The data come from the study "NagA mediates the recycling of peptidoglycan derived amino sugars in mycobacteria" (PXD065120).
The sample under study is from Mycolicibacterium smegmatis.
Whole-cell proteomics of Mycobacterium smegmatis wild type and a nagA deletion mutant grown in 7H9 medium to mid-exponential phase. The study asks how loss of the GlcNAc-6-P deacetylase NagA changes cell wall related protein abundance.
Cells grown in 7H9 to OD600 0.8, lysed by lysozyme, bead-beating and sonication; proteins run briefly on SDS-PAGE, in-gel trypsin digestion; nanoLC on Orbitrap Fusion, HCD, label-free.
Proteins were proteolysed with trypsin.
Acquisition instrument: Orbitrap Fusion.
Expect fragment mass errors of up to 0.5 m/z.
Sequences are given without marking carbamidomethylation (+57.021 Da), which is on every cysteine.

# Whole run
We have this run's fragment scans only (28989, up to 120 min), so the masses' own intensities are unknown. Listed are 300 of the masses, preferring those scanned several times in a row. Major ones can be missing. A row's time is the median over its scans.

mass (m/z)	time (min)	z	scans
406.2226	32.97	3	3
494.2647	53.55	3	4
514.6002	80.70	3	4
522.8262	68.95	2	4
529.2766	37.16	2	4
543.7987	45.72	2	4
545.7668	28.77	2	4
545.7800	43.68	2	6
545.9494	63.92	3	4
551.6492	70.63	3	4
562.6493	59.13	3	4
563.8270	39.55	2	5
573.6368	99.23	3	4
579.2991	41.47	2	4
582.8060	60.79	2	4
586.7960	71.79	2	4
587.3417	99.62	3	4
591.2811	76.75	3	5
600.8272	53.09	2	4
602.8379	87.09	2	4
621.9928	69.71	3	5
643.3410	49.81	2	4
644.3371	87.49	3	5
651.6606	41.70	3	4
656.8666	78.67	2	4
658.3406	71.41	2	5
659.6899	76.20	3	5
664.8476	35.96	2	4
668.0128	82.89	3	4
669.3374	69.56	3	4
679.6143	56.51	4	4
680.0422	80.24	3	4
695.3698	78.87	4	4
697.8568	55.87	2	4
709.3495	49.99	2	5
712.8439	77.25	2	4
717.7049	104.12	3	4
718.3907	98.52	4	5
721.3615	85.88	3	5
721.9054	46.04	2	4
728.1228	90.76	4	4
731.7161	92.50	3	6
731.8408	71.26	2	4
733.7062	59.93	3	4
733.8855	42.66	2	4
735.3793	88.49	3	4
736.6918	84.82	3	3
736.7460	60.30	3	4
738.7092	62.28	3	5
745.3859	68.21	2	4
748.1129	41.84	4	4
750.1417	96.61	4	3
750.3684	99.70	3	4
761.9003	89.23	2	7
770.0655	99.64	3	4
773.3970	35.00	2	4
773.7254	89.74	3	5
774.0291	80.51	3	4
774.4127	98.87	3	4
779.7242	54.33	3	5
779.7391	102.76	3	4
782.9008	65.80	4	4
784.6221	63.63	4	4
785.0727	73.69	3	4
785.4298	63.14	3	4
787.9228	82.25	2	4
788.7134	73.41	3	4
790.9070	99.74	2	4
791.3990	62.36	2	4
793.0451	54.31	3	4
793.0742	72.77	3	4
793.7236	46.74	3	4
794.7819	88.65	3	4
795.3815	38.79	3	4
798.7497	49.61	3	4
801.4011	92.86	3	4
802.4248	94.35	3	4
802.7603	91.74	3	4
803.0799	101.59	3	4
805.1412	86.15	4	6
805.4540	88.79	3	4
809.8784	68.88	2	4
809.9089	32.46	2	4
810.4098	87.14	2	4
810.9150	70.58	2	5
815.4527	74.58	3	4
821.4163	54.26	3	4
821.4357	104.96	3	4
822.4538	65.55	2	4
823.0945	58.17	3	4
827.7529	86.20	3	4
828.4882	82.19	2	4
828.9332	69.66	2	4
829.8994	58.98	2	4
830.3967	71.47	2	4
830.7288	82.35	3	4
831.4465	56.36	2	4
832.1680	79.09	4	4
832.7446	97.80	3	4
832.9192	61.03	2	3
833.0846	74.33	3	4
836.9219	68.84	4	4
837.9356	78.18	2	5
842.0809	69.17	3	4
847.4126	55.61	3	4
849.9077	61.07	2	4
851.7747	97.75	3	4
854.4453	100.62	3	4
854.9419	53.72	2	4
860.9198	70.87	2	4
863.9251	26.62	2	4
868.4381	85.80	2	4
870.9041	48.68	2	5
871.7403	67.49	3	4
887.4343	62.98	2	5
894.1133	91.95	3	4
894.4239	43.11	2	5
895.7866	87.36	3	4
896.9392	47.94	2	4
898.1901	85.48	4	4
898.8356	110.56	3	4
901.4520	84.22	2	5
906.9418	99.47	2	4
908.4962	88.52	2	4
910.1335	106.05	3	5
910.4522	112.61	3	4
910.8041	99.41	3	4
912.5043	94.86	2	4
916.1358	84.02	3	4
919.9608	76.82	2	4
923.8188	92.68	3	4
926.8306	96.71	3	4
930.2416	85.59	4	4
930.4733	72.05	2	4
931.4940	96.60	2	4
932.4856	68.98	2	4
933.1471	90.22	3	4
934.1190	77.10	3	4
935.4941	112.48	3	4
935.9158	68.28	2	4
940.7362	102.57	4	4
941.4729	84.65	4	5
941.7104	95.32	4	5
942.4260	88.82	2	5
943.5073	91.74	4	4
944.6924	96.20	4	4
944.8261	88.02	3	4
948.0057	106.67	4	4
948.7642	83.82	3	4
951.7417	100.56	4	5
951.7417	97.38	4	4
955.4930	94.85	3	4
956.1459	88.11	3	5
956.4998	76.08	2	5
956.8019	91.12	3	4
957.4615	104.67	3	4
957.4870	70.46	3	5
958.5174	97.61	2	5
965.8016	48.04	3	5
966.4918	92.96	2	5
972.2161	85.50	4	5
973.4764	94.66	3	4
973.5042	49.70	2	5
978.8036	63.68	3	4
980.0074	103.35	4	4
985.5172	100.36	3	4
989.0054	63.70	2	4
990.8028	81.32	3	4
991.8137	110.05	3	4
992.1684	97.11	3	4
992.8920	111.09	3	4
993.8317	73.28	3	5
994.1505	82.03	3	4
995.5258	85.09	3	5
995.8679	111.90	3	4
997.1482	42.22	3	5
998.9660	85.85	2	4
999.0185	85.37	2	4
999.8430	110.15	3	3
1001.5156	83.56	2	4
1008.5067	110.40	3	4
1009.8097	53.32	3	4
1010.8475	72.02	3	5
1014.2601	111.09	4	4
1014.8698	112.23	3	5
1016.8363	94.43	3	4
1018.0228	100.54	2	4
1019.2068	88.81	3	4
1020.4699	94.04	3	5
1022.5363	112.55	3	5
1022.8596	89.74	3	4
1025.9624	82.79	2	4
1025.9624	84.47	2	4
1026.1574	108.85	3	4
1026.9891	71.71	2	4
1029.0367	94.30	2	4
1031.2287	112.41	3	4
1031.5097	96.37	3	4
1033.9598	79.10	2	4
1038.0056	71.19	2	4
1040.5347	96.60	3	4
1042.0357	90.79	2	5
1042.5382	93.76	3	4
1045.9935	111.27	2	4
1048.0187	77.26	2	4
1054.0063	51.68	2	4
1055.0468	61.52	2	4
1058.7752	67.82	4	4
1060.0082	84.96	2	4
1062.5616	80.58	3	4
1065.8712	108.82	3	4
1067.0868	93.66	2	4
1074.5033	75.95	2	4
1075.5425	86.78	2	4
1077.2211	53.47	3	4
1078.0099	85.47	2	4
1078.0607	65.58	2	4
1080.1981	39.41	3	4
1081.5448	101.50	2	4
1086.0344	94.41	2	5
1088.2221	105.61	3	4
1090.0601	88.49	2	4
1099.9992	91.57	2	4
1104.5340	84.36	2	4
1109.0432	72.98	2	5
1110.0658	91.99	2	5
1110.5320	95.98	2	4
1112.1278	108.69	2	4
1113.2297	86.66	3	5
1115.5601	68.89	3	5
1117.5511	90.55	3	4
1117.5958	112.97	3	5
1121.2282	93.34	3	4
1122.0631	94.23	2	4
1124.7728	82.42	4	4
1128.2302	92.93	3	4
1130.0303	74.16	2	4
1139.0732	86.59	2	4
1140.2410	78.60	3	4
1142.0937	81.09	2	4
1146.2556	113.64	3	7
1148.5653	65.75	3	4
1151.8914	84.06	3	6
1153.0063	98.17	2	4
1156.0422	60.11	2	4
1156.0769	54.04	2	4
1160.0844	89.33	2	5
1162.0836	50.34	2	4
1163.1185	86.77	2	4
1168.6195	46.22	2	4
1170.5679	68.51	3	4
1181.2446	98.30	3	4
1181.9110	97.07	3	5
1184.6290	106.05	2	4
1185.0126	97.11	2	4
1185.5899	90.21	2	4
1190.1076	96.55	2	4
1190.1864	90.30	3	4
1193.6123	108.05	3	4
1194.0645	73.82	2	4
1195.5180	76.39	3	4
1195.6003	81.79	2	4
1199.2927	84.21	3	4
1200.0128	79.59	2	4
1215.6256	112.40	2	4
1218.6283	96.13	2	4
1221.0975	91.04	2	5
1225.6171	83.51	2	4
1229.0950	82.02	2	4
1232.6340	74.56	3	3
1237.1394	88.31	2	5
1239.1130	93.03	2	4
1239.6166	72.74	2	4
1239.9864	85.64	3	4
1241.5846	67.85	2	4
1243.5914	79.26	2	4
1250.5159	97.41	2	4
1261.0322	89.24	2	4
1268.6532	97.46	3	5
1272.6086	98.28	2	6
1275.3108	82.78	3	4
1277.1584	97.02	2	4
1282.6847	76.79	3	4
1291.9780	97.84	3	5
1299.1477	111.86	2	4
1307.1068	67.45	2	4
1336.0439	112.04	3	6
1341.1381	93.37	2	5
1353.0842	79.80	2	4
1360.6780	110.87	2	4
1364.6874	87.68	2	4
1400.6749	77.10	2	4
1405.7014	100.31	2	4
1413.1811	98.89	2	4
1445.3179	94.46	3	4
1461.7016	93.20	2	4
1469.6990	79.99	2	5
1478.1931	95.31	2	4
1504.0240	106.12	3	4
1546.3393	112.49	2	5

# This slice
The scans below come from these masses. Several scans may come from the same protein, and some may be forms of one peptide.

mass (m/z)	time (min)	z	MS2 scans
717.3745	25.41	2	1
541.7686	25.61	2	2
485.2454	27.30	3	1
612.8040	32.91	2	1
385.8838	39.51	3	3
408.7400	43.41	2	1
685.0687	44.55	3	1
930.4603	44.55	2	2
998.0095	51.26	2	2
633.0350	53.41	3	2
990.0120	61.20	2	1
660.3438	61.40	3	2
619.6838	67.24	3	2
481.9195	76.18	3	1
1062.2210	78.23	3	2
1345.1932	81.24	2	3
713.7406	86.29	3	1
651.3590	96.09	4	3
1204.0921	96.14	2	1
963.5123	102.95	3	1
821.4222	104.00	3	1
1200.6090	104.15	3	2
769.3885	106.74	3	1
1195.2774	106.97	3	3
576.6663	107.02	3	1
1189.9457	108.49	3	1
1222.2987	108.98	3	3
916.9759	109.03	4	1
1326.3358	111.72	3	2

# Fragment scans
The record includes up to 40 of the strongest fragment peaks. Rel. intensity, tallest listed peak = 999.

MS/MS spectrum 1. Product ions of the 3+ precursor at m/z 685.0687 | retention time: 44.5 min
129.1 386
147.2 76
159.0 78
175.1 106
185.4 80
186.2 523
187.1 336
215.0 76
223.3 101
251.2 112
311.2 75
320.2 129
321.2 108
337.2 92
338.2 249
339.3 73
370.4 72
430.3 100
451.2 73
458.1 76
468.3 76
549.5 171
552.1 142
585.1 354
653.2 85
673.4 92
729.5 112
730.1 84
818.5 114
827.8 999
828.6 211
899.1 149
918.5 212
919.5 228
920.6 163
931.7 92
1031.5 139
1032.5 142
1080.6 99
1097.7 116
Rank 1: TLGKPVNFVPVIDKDVRR, highly likely, 90%
Interpreted peaks:
175.1: y(1)
215.0: b(2)
337.2: y(5)^2
430.3: y(3)
451.2: y(7)^2
549.5: y(9)^2
552.1: y(14)^3
673.4: y(5)
729.5: y(12)^2
818.5: y(14)-H2O^2
827.8: y(14)^2
1080.6: y(9)-NH3
1097.7: y(9)

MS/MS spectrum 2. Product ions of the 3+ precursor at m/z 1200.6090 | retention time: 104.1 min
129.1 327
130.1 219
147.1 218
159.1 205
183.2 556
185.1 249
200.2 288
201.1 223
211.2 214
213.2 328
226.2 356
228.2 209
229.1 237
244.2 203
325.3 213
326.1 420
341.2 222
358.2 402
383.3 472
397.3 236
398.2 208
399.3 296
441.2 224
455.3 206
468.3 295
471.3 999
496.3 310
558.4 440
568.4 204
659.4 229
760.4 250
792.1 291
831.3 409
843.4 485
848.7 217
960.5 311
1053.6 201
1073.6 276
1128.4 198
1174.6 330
Rank 1: WAEVHGYPLM(ox)PIDGILVGTAAM(ox)ATLEATTSPQVK, highly likely, 90%
Interpreted peaks:
129.1: y(1)-H2O
147.1: y(1)
159.1: W immonium
228.2: y(2)-H2O
229.1: y(2)-NH3
468.3: b(4)-H2O
471.3: y(4)
558.4: y(5)
659.4: y(6)
760.4: y(7)
792.1: b(14)^2
831.3: y(8)
843.4: b(7)
848.7: b(15)^2
960.5: y(9)
1053.6: b(9)
1073.6: y(10)
1174.6: y(11)

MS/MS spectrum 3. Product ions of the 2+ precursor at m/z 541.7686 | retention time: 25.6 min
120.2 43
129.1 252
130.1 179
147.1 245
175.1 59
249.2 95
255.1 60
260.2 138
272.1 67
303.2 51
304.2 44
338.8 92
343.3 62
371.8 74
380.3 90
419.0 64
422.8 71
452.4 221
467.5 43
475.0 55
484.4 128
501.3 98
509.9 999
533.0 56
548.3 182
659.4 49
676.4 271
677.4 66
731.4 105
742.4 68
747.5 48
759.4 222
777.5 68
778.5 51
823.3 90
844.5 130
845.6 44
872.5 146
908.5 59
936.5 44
Rank 1: DRFEQM(ox)LK, almost certain, 99%
Interpreted peaks:
120.2: F immonium
129.1: y(1)-H2O
147.1: y(1)
255.1: b(2)-NH3
260.2: y(2)
272.1: b(2)
338.8: b(5)^2
484.4: y(7)^2
533.0: parent-H2O^2
548.3: b(4)
659.4: b(5)-NH3
676.4: b(5)
677.4: b(5)+i
823.3: b(6)
908.5: a(7)
936.5: b(7)

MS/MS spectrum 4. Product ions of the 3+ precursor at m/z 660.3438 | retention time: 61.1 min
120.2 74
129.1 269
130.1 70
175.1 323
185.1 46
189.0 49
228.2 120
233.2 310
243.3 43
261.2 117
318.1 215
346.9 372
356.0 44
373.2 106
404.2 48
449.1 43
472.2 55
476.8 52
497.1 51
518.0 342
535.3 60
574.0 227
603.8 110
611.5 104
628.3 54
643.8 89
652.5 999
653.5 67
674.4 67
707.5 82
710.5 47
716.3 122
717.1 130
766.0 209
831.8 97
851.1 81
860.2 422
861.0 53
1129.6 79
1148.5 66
Rank 1: FLGMVKPGDQVDFRVDR, almost certain, 99%
Interpreted peaks:
175.1: y(1)
233.2: a(2)
261.2: b(2)
318.1: b(3)
346.9: y(5)^2
404.2: y(6)^2
449.1: b(4)
518.0: y(8)^2
574.0: y(15)^3
603.8: y(10)^2
611.5: y(16)^3
652.5: y(11)^2
674.4: y(5)-H2O
707.5: y(12)-H2O^2
716.3: y(12)^2
766.0: y(13)^2
831.8: y(14)^2
851.1: y(15)-H2O^2
860.2: y(15)^2

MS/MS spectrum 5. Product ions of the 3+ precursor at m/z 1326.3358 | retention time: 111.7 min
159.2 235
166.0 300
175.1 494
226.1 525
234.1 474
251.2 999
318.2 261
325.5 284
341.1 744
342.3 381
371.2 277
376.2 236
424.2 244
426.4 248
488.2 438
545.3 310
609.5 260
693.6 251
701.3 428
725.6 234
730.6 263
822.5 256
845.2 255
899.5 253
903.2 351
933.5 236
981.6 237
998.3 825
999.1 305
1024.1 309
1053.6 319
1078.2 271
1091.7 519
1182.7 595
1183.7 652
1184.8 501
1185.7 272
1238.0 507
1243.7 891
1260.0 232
Rank 1: LHPQDFGPIETLFDADADGERLLEDPEAAITALLQR, about even, 60%; none of these, about even, 40%
Interpreted peaks:
175.1: y(1)
251.2: b(2)
609.5: b(11)-H2O^2
701.3: y(6)
998.3: y(18)^2
1182.7: y(11)

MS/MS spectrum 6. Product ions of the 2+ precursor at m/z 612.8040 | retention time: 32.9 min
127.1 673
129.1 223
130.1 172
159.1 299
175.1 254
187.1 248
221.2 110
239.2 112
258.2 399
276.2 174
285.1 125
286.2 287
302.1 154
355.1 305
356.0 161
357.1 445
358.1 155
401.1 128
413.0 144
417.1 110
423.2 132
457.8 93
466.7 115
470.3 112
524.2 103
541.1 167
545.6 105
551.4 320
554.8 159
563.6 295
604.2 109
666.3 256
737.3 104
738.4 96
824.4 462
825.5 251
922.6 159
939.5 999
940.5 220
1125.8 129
Rank 1: VWDSADKFTR, almost certain, 99%
Interpreted peaks:
159.1: W immonium
175.1: y(1)
258.2: a(2)
276.2: y(2)
286.2: b(2)
401.1: b(3)
413.0: y(7)^2
423.2: y(3)
470.3: y(8)^2 or b(4)-H2O
551.4: y(4)
563.6: y(9)^2
666.3: y(5)
737.3: y(6)
824.4: y(7)
825.5: y(7)+i
939.5: y(8)
940.5: y(8)+i

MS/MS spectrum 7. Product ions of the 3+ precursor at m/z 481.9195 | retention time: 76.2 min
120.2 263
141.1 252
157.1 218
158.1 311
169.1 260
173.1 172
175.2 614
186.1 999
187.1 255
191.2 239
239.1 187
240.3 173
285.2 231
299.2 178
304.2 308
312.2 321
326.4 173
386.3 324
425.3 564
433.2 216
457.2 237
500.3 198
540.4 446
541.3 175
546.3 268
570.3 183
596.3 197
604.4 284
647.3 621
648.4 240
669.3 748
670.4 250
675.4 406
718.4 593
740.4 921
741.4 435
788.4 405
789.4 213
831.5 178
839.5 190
Rank 1: NAADGALLATLEER, almost certain, 99%
Interpreted peaks:
157.1: y(1)-H2O
158.1: a(2)
169.1: b(2)-NH3
175.2: y(1)
186.1: b(2)
239.1: b(3)-H2O
304.2: y(2)
433.2: y(3)
500.3: b(6)
546.3: y(4)
596.3: b(7)-NH3
647.3: y(5)
648.4: y(5)+i
718.4: y(6)
831.5: y(7)

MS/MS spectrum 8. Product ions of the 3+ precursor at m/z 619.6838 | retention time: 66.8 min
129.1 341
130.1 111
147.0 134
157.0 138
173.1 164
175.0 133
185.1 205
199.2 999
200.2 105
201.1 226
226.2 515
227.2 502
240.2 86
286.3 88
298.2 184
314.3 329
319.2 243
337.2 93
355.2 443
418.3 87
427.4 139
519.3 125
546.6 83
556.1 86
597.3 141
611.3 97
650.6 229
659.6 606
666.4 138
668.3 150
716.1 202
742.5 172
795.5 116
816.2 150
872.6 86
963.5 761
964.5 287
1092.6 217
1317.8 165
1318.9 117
Rank 1: LLAELPKEPAEFTVTAK, almost certain, 99%
Interpreted peaks:
129.1: y(1)-H2O
147.0: y(1)
199.2: a(2)
298.2: b(3)
319.2: y(3)
418.3: y(4)
427.4: b(4)
519.3: y(5)
611.3: y(11)^2
650.6: y(12)-H2O^2
659.6: y(12)^2
666.4: y(6)
716.1: y(13)^2
795.5: y(7)
816.2: y(15)^2
872.6: y(16)^2
963.5: y(9)
964.5: y(9)+i
1092.6: y(10)
1317.8: y(12)
1318.9: y(12)+i

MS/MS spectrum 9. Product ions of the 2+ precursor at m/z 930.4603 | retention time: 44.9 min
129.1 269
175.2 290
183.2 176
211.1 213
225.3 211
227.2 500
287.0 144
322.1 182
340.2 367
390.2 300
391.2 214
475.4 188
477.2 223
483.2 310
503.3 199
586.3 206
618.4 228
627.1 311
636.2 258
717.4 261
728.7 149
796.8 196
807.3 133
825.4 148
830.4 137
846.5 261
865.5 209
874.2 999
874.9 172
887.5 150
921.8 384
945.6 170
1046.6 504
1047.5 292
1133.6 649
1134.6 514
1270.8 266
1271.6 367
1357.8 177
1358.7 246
Rank 1: LPEYSHSTVEVLNSER, almost certain, 99%
Interpreted peaks:
175.2: y(1)
183.2: a(2)
211.1: b(2)
322.1: b(3)-H2O
340.2: b(3)
475.4: a(4)
503.3: b(4)
618.4: y(5)
627.1: y(11)-H2O^2
636.2: y(11)^2
717.4: y(6)
825.4: y(14)^2
846.5: y(7)
874.2: y(15)^2
887.5: a(8)
921.8: parent-H2O^2
945.6: y(8)
1046.6: y(9)
1047.5: y(9)+i
1133.6: y(10)
1134.6: y(10)+i
1270.8: y(11)
1357.8: y(12)

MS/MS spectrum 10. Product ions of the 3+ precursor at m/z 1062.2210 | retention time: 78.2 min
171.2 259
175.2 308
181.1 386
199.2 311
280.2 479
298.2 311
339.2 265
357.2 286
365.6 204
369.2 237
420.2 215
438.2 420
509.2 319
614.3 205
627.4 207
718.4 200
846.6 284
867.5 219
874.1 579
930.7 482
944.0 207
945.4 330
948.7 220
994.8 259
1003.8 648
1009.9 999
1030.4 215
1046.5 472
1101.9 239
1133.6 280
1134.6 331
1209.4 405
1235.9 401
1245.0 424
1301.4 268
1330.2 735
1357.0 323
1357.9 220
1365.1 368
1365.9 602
Relative to scan 9, the neutral mass is about 1324.74 Da heavier. Recurring here: that scan's y(1), y(7), y(8), y(9), y(10) and y(15)^2.
Rank 1: SAPTVAGLATNTLKLPEYSHSTVEVLNSER, almost certain, 99%
Interpreted peaks:
175.2: y(1)
339.2: b(4)-H2O
357.2: b(4)
438.2: b(5)-H2O
846.6: y(7)
874.1: y(15)^2
930.7: y(16)^2
945.4: y(8)
994.8: y(17)^2
1009.9: y(28)^3
1046.5: y(9)
1101.9: y(19)^2
1133.6: y(10)
1209.4: y(21)^2
1245.0: y(22)^2
1301.4: y(23)^2
1365.1: y(25)^2

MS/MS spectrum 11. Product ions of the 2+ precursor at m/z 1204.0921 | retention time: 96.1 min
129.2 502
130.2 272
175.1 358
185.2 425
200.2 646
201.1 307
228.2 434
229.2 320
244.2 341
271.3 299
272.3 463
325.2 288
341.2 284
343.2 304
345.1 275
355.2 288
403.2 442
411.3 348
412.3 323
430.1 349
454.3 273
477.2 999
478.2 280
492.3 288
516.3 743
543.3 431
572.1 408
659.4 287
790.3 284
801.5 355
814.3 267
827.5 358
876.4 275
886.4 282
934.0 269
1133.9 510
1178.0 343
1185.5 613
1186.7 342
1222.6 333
Rank 1: MRIDQIEALDSIESITDGASSR, highly likely, 90%
Interpreted peaks:
175.1: y(1)
271.3: b(2)-NH3
403.2: y(4)-NH3
477.2: y(5)
478.2: y(5)+i
516.3: b(4)
801.5: b(14)^2
876.4: y(9)-NH3
886.4: b(7)
1185.5: b(10)
1186.7: b(10)+i
1222.6: y(12)

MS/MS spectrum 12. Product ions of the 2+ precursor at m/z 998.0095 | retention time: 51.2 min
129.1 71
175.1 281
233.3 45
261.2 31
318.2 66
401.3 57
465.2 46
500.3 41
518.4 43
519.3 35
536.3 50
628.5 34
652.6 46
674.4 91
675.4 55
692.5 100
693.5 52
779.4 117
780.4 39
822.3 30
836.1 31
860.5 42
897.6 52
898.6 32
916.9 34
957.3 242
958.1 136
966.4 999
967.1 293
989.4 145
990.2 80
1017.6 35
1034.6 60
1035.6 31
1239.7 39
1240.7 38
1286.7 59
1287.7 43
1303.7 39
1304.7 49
Against scan 4, this peptide measures about 15.99 Da heavier. The peaks in common include that scan's b(2), b(3) and y(1). Moved by the same mass: scan 4's b(4) to 465.2.
Rank 1: FLGM(ox)VKPGDQVDFRVDR, highly likely, 90%
Interpreted peaks:
175.1: y(1)
233.3: a(2)
261.2: b(2)
318.2: b(3)
465.2: b(4)
674.4: b(6)-H2O or y(5)-H2O
692.5: y(5) or b(6)
989.4: parent-H2O^2
1017.6: y(8)-NH3
1034.6: y(8)
1035.6: y(8)+i

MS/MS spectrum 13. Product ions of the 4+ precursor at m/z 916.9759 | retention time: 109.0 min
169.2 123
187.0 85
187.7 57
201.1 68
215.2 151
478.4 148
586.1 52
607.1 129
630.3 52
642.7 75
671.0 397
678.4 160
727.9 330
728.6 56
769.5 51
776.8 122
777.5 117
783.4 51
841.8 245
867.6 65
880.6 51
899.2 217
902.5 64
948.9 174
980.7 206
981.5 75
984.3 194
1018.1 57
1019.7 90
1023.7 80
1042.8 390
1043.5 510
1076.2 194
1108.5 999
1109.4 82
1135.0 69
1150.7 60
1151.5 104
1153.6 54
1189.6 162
Rank 1: VDEPVGELLDRFEQAAVDEVLGAGAEPVEVLSRR, highly likely, 90%
Interpreted peaks:
187.0: a(2)
215.2: b(2)
478.4: y(8)^2
607.1: y(11)^2
630.3: y(5)
642.7: y(12)^2
671.0: y(13)^2
776.8: y(15)^2
841.8: y(16)^2
899.2: y(17)^2
948.9: y(18)^2
980.7: y(27)^3
984.3: y(19)^2
1019.7: y(20)^2
1023.7: y(28)^3
1042.8: y(29)^3
1189.6: y(33)^3

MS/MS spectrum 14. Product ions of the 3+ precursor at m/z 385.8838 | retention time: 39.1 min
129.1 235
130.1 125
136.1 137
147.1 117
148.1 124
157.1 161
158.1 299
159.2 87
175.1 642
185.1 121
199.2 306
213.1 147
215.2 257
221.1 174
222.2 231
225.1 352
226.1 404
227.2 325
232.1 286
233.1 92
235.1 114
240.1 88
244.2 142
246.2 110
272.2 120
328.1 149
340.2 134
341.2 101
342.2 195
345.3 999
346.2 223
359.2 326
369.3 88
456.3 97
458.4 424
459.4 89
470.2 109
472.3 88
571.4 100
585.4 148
Rank 1: DKDPELIIGR, almost certain, 99%
Interpreted peaks:
157.1: y(1)-H2O
158.1: y(1)-NH3
175.1: y(1)
215.2: y(2)-NH3
226.1: b(2)-H2O
232.1: y(2)
244.2: b(2)
345.3: y(3)
359.2: b(3)
456.3: b(4)
458.4: y(4)
459.4: y(4)+i
571.4: y(5)

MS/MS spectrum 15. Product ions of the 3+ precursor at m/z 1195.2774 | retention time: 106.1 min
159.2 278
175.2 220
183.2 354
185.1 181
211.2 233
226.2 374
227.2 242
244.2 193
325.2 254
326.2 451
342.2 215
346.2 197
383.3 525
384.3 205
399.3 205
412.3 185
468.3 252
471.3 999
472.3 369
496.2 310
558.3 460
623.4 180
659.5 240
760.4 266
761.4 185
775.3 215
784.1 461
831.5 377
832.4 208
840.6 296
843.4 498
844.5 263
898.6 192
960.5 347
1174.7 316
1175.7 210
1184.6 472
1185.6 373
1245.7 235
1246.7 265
Compared with scan 2, the neutral mass is about 15.99 Da lighter. The peaks in common include that scan's b(7), y(4), y(5), y(6), y(7), y(8), y(9) and y(11). Moved by the same mass, divided by the ion's charge: that scan's b(14)^2 to 784.1, b(15)^2 to 840.6.
Rank 1: WAEVHGYPLMPIDGILVGTAAM(ox)ATLEATTSPQVK, highly likely, 90%
Interpreted peaks:
159.2: W immonium
468.3: b(4)-H2O
471.3: y(4)
472.3: y(4)+i
558.3: y(5)
623.4: b(5) or y(12)^2
659.5: y(6)
760.4: y(7)
784.1: b(14)^2
831.5: y(8)
832.4: y(8)+i
840.6: b(15)^2
843.4: b(7)
844.5: b(7)+i
960.5: y(9)
1174.7: y(11)
1175.7: y(11)+i
1184.6: b(10)
1185.6: b(10)+i
1245.7: y(12)

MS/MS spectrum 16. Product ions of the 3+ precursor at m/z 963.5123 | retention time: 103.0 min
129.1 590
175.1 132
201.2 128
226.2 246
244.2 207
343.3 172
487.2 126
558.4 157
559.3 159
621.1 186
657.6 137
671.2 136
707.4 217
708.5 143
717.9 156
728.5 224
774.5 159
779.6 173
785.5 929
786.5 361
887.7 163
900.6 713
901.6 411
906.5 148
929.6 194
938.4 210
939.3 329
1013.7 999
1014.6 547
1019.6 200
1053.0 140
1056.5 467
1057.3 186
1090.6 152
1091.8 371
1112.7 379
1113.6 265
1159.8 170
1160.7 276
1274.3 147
Rank 1: GGDLGGLHAGALASAADVDKVIDGAVAAVAAR, almost certain, 99%
Interpreted peaks:
175.1: y(1)
244.2: y(5)^2
343.3: b(4)
487.2: y(5)
558.4: y(6)
621.1: y(13)^2
657.6: y(7)
707.4: b(8)
717.9: b(17)^2
728.5: y(8)
785.5: y(9) or y(16)^2
900.6: y(10)
901.6: y(10)+i
906.5: b(11)
929.6: b(21)-H2O^2
938.4: b(21)^2
1013.7: y(11)
1014.6: y(11)+i
1019.6: b(12)
1053.0: b(23)^2
1056.5: y(23)^2
1090.6: b(13)
1091.8: y(24)^2
1112.7: y(12)
1113.6: y(12)+i

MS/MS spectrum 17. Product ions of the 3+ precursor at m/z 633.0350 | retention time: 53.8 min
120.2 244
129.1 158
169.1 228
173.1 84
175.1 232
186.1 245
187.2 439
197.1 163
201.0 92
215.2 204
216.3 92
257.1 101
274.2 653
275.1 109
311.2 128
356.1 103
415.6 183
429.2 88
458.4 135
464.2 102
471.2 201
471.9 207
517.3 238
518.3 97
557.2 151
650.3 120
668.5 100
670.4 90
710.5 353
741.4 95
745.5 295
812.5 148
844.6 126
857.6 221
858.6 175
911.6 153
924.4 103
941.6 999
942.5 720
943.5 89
Against scan 1, the neutral mass is about 156.10 Da lighter. Recurring here: scan 1's b(2) and y(1). Moved by the same mass, divided by the ion's charge: scan 1's y(3) to 274.2 (y(2) here), y(5) to 517.3 (y(4) here), y(9) to 941.6 (y(8) here), y(9)^2 to 471.2 (y(8)^2 here).
Rank 1: TLGKPVNFVPVIDKDVR, almost certain, 99%
Interpreted peaks:
120.2: F immonium
175.1: y(1)
187.2: a(2)
197.1: b(2)-H2O
215.2: b(2)
274.2: y(2)
471.2: y(8)^2
517.3: y(4)
518.3: y(4)+i
710.5: b(7)
745.5: y(6)
812.5: b(15)^2
844.6: y(7)
857.6: b(8)
941.6: y(8)
942.5: y(8)+i

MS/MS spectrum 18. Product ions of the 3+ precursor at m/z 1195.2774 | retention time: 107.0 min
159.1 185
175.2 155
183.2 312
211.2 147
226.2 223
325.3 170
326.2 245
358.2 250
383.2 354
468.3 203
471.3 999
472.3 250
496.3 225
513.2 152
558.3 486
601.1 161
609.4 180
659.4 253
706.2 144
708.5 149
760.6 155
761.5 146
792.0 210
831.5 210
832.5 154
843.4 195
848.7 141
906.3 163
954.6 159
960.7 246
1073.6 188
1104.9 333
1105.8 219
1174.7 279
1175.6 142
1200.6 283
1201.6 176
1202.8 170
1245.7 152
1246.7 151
The same precursor as scan 15. A modification may sit on another residue here, which would move the fragments between the two sites. Shared peaks include scan 15's b(7), y(4), y(5), y(6), y(7), y(8), y(11) and y(12).
Rank 1: WAEVHGYPLM(ox)PIDGILVGTAAMATLEATTSPQVK, highly likely, 85%; none of these, less likely, 15%
Interpreted peaks:
159.1: W immonium
468.3: b(4)-H2O
471.3: y(4)
472.3: y(4)+i
558.3: y(5)
601.1: b(10)^2
659.4: y(6)
706.2: b(12)^2
760.6: y(7)
792.0: b(14)^2
831.5: y(8)
843.4: b(7)
848.7: b(15)^2
954.6: b(17)^2
1073.6: y(10)
1104.9: b(21)^2
1174.7: y(11)
1175.6: y(11)+i
1200.6: b(10)
1201.6: b(10)+i
1245.7: y(12)

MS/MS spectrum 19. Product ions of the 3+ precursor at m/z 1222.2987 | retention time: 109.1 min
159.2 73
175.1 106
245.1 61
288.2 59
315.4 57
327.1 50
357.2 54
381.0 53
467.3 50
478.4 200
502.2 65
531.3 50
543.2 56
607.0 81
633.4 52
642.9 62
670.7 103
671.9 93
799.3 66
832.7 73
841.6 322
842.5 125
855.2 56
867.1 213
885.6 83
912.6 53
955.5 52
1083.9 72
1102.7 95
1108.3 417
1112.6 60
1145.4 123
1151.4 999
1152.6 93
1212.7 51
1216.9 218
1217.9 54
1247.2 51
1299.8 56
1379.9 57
The same neutral mass as scan 13, in a different charge state and at about the same time. The peaks in common include that scan's y(8)^2, y(11)^2, y(13)^2 and y(16)^2.
Rank 1: VDEPVGELLDRFEQAAVDEVLGAGAEPVEVLSRR, highly likely, 90%
Interpreted peaks:
175.1: y(1)
478.4: y(8)^2
531.3: y(4)
607.0: y(11)^2
670.7: y(13)^2
841.6: y(16)^2
867.1: y(24)^3
885.6: b(16)^2
955.5: y(8)
1083.9: y(21)^2
1108.3: y(31)^3
1145.4: y(32)-NH3^3 or y(32)-H2O^3
1151.4: y(32)^3
1212.7: y(11)
1299.8: y(24)^2

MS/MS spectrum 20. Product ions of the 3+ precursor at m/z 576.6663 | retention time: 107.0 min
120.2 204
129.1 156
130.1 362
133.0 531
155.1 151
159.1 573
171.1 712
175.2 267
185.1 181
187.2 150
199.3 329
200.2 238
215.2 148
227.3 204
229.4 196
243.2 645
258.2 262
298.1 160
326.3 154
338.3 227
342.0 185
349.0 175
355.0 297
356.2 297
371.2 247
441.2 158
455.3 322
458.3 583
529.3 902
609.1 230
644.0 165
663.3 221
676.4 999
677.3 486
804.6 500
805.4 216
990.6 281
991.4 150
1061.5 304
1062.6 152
Rank 1: VVIELLAWQFASPVR, almost certain, 99%
Interpreted peaks:
120.2: F immonium
159.1: W immonium
171.1: a(2)
175.2: y(1)
199.3: b(2)
371.2: y(3)
441.2: b(4)
458.3: y(4)
529.3: y(5)
676.4: y(6)
677.3: y(6)+i
804.6: y(7)
805.4: y(7)+i
990.6: y(8)
991.4: y(8)+i
1061.5: y(9)
1062.6: y(9)+i

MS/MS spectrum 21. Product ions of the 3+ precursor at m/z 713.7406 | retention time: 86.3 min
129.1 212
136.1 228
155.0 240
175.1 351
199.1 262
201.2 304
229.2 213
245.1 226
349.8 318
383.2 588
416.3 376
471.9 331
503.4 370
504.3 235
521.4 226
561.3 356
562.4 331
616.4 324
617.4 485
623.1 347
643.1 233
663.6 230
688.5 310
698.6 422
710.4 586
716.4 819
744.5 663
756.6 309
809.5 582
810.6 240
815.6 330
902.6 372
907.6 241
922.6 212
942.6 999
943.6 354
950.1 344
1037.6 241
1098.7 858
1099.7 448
Rank 1: RSFILVPGIDVPFHSSVLR, almost certain, 99%
Interpreted peaks:
129.1: a(1)
175.1: y(1)
471.9: y(8)^2
521.4: y(9)^2
561.3: y(5)
617.4: b(5)
663.6: y(12)^2
716.4: b(6)
942.6: y(8)
943.6: y(8)+i
1098.7: b(10)
1099.7: b(10)+i

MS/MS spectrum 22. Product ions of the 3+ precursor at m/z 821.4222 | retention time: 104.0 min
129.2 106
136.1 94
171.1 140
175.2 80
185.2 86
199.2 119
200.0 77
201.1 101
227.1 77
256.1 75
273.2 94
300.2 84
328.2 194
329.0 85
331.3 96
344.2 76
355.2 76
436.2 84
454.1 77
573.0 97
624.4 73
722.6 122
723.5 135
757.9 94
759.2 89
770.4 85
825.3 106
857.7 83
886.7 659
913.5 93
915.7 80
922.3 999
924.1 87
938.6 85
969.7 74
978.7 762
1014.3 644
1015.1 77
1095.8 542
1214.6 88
Rank 1: GSQYAIAGTVAGLEALEEEIERR, almost certain, 99%
Interpreted peaks:
136.1: Y immonium
175.2: y(1)
256.1: b(3)-NH3
273.2: b(3)
331.3: y(2)
436.2: b(4)
722.6: y(12)^2
757.9: y(13)^2
886.7: y(16)^2
922.3: y(17)^2
969.7: y(18)-H2O^2
978.7: y(18)^2
1014.3: y(19)^2
1095.8: y(20)^2

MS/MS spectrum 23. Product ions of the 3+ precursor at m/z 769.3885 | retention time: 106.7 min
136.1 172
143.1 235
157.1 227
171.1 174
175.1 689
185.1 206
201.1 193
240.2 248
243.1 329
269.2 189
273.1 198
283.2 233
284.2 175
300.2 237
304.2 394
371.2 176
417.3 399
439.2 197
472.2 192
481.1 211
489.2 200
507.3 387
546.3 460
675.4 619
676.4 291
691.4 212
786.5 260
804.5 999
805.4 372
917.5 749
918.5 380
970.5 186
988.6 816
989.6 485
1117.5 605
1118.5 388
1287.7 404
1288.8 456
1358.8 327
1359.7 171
Rank 1: GSQYAIAGTVAGLEALEEEIER, almost certain, 99%
Interpreted peaks:
136.1: Y immonium
157.1: y(1)-H2O
175.1: y(1)
273.1: b(3)
304.2: y(2)
417.3: y(3)
489.2: b(5)-H2O
507.3: b(5)
546.3: y(4)
675.4: y(5)
676.4: y(5)+i
691.4: b(7)
786.5: y(6)-H2O
804.5: y(6)
805.4: y(6)+i
917.5: y(7)
918.5: y(7)+i
970.5: y(8)-H2O
988.6: y(8)
989.6: y(8)+i
1117.5: y(9)
1118.5: y(9)+i
1287.7: y(11)
1358.8: y(12)
1359.7: y(12)+i

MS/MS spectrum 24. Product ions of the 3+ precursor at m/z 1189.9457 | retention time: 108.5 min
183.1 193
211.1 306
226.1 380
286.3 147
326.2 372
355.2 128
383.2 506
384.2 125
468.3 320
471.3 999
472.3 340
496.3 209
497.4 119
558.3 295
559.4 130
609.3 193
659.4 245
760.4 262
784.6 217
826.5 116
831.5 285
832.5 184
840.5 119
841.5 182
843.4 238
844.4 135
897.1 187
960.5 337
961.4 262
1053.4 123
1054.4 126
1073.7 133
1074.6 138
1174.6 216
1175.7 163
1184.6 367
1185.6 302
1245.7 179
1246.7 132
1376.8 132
Relative to scan 15, the neutral mass is about 16.00 Da lighter. Shared peaks include that scan's y(4), y(5), y(6), y(7), y(8), y(9), y(11) and y(12).
Rank 1: WAEVHGYPLMPIDGILVGTAAMATLEATTSPQVK, highly likely, 90%
Interpreted peaks:
468.3: b(4)-H2O
471.3: y(4)
472.3: y(4)+i
558.3: y(5)
559.4: y(5)+i
659.4: y(6)
760.4: y(7)
831.5: y(8)
832.5: y(8)+i
840.5: b(15)^2
843.4: b(7)
844.4: b(7)+i
897.1: b(16)^2
960.5: y(9)
961.4: y(9)+i
1073.7: y(10)
1174.6: y(11)
1175.7: y(11)+i
1184.6: b(10)
1185.6: b(10)+i
1245.7: y(12)
1246.7: y(12)+i
1376.8: y(13)

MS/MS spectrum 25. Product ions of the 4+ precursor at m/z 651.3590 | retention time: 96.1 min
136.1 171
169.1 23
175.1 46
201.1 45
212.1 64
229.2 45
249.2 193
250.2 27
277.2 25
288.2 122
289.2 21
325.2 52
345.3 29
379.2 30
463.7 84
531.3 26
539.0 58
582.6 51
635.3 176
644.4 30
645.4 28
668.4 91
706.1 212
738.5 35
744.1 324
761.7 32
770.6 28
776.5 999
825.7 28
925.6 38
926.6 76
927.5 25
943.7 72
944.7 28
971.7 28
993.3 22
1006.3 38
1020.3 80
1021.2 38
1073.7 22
Rank 1: YIPNLVPRPFTLDRDFIQEIR, almost certain, 99%
Interpreted peaks:
136.1: Y immonium
175.1: y(1)
249.2: a(2)
277.2: b(2)
288.2: y(2)
463.7: y(11)-NH3^3 or y(11)-H2O^3
539.0: y(8)^2
635.3: y(15)^3
668.4: y(16)^3
706.1: y(17)^3 or b(12)^2
744.1: y(18)^3
776.5: y(19)^3 or y(12)^2
825.7: y(13)^2

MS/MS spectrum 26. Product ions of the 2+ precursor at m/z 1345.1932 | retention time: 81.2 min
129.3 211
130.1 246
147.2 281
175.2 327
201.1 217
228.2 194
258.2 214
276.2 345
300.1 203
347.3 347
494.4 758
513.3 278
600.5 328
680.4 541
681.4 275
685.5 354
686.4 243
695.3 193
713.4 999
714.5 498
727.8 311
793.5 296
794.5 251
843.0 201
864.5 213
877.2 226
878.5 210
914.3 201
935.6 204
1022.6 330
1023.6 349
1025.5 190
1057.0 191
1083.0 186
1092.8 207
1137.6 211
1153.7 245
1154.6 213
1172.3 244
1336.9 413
Rank 1: RGISVSLPSAGGASGGVVDSAALGEFAEK, almost certain, 99%
Interpreted peaks:
129.3: a(1) or y(1)-H2O
130.1: y(1)-NH3
147.2: y(1)
258.2: y(2)-H2O
276.2: y(2)
347.3: y(3)
494.4: y(4)
513.3: b(5)
600.5: b(6)
680.4: y(6)
681.4: y(6)+i
685.5: a(7)
713.4: b(7)
714.5: b(7)+i
727.8: b(17)^2
793.5: y(7)
864.5: y(8)
935.6: y(9)
1022.6: y(10)
1025.5: b(11)
1137.6: y(11)
1153.7: b(13)
1154.6: b(13)+i
1172.3: b(26)^2

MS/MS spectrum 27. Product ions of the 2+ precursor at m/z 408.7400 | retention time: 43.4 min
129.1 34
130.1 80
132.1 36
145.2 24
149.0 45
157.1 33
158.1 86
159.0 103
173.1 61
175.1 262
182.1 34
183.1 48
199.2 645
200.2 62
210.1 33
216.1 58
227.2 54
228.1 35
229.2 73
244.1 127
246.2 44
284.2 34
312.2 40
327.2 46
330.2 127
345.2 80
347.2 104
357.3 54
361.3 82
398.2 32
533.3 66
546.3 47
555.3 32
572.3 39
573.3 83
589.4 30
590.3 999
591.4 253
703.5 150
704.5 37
Rank 1: LIGWTAR, almost certain, 99%
Interpreted peaks:
157.1: y(1)-H2O
158.1: y(1)-NH3
159.0: W immonium
175.1: y(1)
199.2: a(2)
227.2: b(2)
229.2: y(2)-NH3
246.2: y(2)
284.2: b(3)
330.2: y(3)-NH3
347.2: y(3)
533.3: y(4)
572.3: y(5)-H2O
573.3: y(5)-NH3
590.3: y(5)
591.4: y(5)+i
703.5: y(6)
704.5: y(6)+i

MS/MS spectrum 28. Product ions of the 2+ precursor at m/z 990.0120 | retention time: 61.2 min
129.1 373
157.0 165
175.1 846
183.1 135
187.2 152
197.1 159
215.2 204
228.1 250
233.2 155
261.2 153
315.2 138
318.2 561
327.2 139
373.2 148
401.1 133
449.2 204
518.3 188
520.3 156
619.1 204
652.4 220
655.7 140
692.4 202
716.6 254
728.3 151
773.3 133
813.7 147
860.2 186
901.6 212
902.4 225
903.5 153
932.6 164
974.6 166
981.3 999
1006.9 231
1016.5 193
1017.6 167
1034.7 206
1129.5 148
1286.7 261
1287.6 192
The same neutral mass as scan 4, in a different charge state and at about the same time. The peaks in common include scan 4's b(2), b(3), b(4), y(1), y(11)^2, y(12)^2 and y(15)^2.
Rank 1: FLGMVKPGDQVDFRVDR, almost certain, 99%
Interpreted peaks:
175.1: y(1)
233.2: a(2)
261.2: b(2)
318.2: b(3)
449.2: b(4)
520.3: a(5)
652.4: y(11)^2
692.4: y(5)
716.6: y(12)^2
860.2: y(15)^2
981.3: parent-H2O^2
1016.5: y(8)-H2O
1034.7: y(8)
1286.7: y(11)-NH3

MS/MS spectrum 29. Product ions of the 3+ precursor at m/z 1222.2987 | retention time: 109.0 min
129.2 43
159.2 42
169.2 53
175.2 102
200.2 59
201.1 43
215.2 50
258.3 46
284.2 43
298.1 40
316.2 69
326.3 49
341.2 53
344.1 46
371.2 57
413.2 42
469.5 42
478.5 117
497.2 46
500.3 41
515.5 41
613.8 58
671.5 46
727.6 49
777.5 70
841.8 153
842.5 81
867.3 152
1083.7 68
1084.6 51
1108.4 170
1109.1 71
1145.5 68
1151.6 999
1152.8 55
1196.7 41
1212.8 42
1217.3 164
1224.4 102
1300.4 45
The same precursor as scan 19 and at about the same time. The peaks in common include scan 19's y(1), y(8)^2, y(11), y(16)^2, y(21)^2 and y(31)^3.
Rank 1: VDEPVGELLDRFEQAAVDEVLGAGAEPVEVLSRR, highly likely, 90%
Interpreted peaks:
175.2: y(1)
215.2: b(2)
316.2: a(3)
326.3: b(3)-H2O
344.1: b(3)
413.2: a(4)
478.5: y(8)^2
727.6: y(14)^2
841.8: y(16)^2
1083.7: y(21)^2
1108.4: y(31)^3
1212.8: y(11)

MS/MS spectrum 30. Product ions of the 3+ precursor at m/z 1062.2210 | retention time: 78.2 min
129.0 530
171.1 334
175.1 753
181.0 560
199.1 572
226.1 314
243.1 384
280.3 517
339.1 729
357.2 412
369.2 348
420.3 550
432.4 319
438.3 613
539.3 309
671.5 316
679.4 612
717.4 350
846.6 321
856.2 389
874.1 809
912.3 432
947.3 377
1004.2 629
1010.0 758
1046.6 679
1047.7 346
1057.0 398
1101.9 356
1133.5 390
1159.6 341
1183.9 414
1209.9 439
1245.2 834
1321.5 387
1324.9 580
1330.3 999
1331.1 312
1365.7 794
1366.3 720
Same precursor as scan 10 and at about the same time. Shared peaks include that scan's b(4), y(1), y(7), y(9), y(10), y(15)^2 and y(19)^2.
Rank 1: SAPTVAGLATNTLKLPEYSHSTVEVLNSER, highly likely, 90%
Interpreted peaks:
175.1: y(1)
357.2: b(4)
679.4: y(12)^2 or b(8)-H2O
717.4: y(6)
846.6: y(7)
874.1: y(15)^2
1046.6: y(9)
1047.7: y(9)+i
1101.9: y(19)^2
1133.5: y(10)
1365.7: y(25)^2

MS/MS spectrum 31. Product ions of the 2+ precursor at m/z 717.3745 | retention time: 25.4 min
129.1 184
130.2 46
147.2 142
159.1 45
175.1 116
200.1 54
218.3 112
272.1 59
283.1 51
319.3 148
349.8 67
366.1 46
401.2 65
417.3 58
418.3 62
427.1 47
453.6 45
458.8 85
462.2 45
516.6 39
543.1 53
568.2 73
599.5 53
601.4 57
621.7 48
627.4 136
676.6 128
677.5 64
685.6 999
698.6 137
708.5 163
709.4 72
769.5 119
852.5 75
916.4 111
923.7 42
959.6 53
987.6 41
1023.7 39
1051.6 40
Rank 1: RDEIIAAM(ox)AQTAK, almost certain, 99%
Interpreted peaks:
129.1: a(1) or y(1)-H2O
147.2: y(1)
200.1: y(2)-H2O
218.3: y(2)
272.1: b(2)
319.3: y(3)
349.8: b(6)^2
401.2: b(3)
458.8: b(8)^2
599.5: a(5)
627.4: b(5)
708.5: parent-H2O^2
769.5: b(7)
916.4: b(8)
959.6: a(9)
987.6: b(9)

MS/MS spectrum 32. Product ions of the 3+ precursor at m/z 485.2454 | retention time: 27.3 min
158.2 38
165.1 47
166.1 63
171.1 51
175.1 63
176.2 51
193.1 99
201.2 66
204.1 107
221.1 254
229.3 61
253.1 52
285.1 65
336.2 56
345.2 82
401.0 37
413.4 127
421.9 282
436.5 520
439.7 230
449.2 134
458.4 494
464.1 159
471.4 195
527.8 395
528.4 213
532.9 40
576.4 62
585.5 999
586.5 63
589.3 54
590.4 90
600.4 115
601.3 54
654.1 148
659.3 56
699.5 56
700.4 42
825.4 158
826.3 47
Rank 1: M(ox)HDIVPRDELGR, almost certain, 99%
Interpreted peaks:
158.2: y(1)-NH3
175.1: y(1)
285.1: b(2)
345.2: y(3)
421.9: y(7)^2
436.5: y(11)^3
471.4: y(8)^2
527.8: y(9)^2
576.4: y(10)-H2O^2
585.5: y(10)^2
589.3: y(5)
654.1: y(11)^2
825.4: y(7)-NH3
826.3: y(7)-NH3+i

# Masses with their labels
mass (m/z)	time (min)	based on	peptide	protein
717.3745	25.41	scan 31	RDEIIAAM(ox)AQTAK	Fatty acid synthase (I7GCU8)
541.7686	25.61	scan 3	DRFEQM(ox)LK	Fatty acid synthase (I7GCU8)
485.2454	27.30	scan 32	M(ox)HDIVPRDELGR	Fatty acid synthase (I7GCU8)
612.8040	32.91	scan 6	VWDSADKFTR	Fatty acid synthase (I7GCU8)
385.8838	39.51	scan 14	DKDPELIIGR	Fatty acid synthase (I7GCU8)
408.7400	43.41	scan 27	LIGWTAR	Fatty acid synthase (I7GCU8)
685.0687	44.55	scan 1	TLGKPVNFVPVIDKDVRR	Fatty acid synthase (I7GCU8)
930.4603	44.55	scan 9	LPEYSHSTVEVLNSER	Fatty acid synthase (I7GCU8)
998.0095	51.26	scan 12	FLGM(ox)VKPGDQVDFRVDR	Fatty acid synthase (I7GCU8)
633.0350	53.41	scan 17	TLGKPVNFVPVIDKDVR	Fatty acid synthase (I7GCU8)
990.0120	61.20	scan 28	FLGMVKPGDQVDFRVDR	Fatty acid synthase (I7GCU8)
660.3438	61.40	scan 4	FLGMVKPGDQVDFRVDR	Fatty acid synthase (I7GCU8)
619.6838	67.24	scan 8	LLAELPKEPAEFTVTAK	Fatty acid synthase (I7GCU8)
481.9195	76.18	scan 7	NAADGALLATLEER	Fatty acid synthase (I7GCU8)
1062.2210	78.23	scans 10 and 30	SAPTVAGLATNTLKLPEYSHSTVEVLNSER	Fatty acid synthase (I7GCU8)
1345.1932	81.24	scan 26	RGISVSLPSAGGASGGVVDSAALGEFAEK	Fatty acid synthase (I7GCU8)
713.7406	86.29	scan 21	RSFILVPGIDVPFHSSVLR	Fatty acid synthase (I7GCU8)
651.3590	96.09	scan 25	YIPNLVPRPFTLDRDFIQEIR	Fatty acid synthase (I7GCU8)
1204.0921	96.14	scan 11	MRIDQIEALDSIESITDGASSR	Fatty acid synthase (I7GCU8)
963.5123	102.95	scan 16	GGDLGGLHAGALASAADVDKVIDGAVAAVAAR	Fatty acid synthase (I7GCU8)
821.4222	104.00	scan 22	GSQYAIAGTVAGLEALEEEIERR	Fatty acid synthase (I7GCU8)
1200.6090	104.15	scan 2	WAEVHGYPLM(ox)PIDGILVGTAAM(ox)ATLEATTSPQVK	Fatty acid synthase (I7GCU8)
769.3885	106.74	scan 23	GSQYAIAGTVAGLEALEEEIER	Fatty acid synthase (I7GCU8)
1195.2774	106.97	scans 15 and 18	WAEVHGYPLMPIDGILVGTAAM(ox)ATLEATTSPQVK	Fatty acid synthase (I7GCU8)
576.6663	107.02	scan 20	VVIELLAWQFASPVR	Fatty acid synthase (I7GCU8)
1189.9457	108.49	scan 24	WAEVHGYPLMPIDGILVGTAAMATLEATTSPQVK	Fatty acid synthase (I7GCU8)
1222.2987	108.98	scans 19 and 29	VDEPVGELLDRFEQAAVDEVLGAGAEPVEVLSRR	Fatty acid synthase (I7GCU8)
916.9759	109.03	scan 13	VDEPVGELLDRFEQAAVDEVLGAGAEPVEVLSRR	Fatty acid synthase (I7GCU8)
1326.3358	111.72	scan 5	LHPQDFGPIETLFDADADGERLLEDPEAAITALLQR (uncertain)	Fatty acid synthase (I7GCU8), if the peptide is right

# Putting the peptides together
- Scans 1, 2, 3, 4, 6, 7, 8, 9, 10, 11, 12, 13, 14, 15, 16, 17, 18, 19, 20, 21, 22, 23, 24, 25, 26, 27, 28, 29, 30, 31 and 32: 23 peptides of Fatty acid synthase (MSMEI_4637, I7GCU8). These scans cover residues 629-662, 723-735, 781-788, 852-869, 904-937, 1141-1157, 1178-1191, 1292-1315, 1376-1385, 1484-1495, 1539-1561, 1569-1587, 1604-1634, 1664-1678, 1707-1736, 1809-1830 and 1932-1992 of its 3089 residues. Scan 5 may belong here too.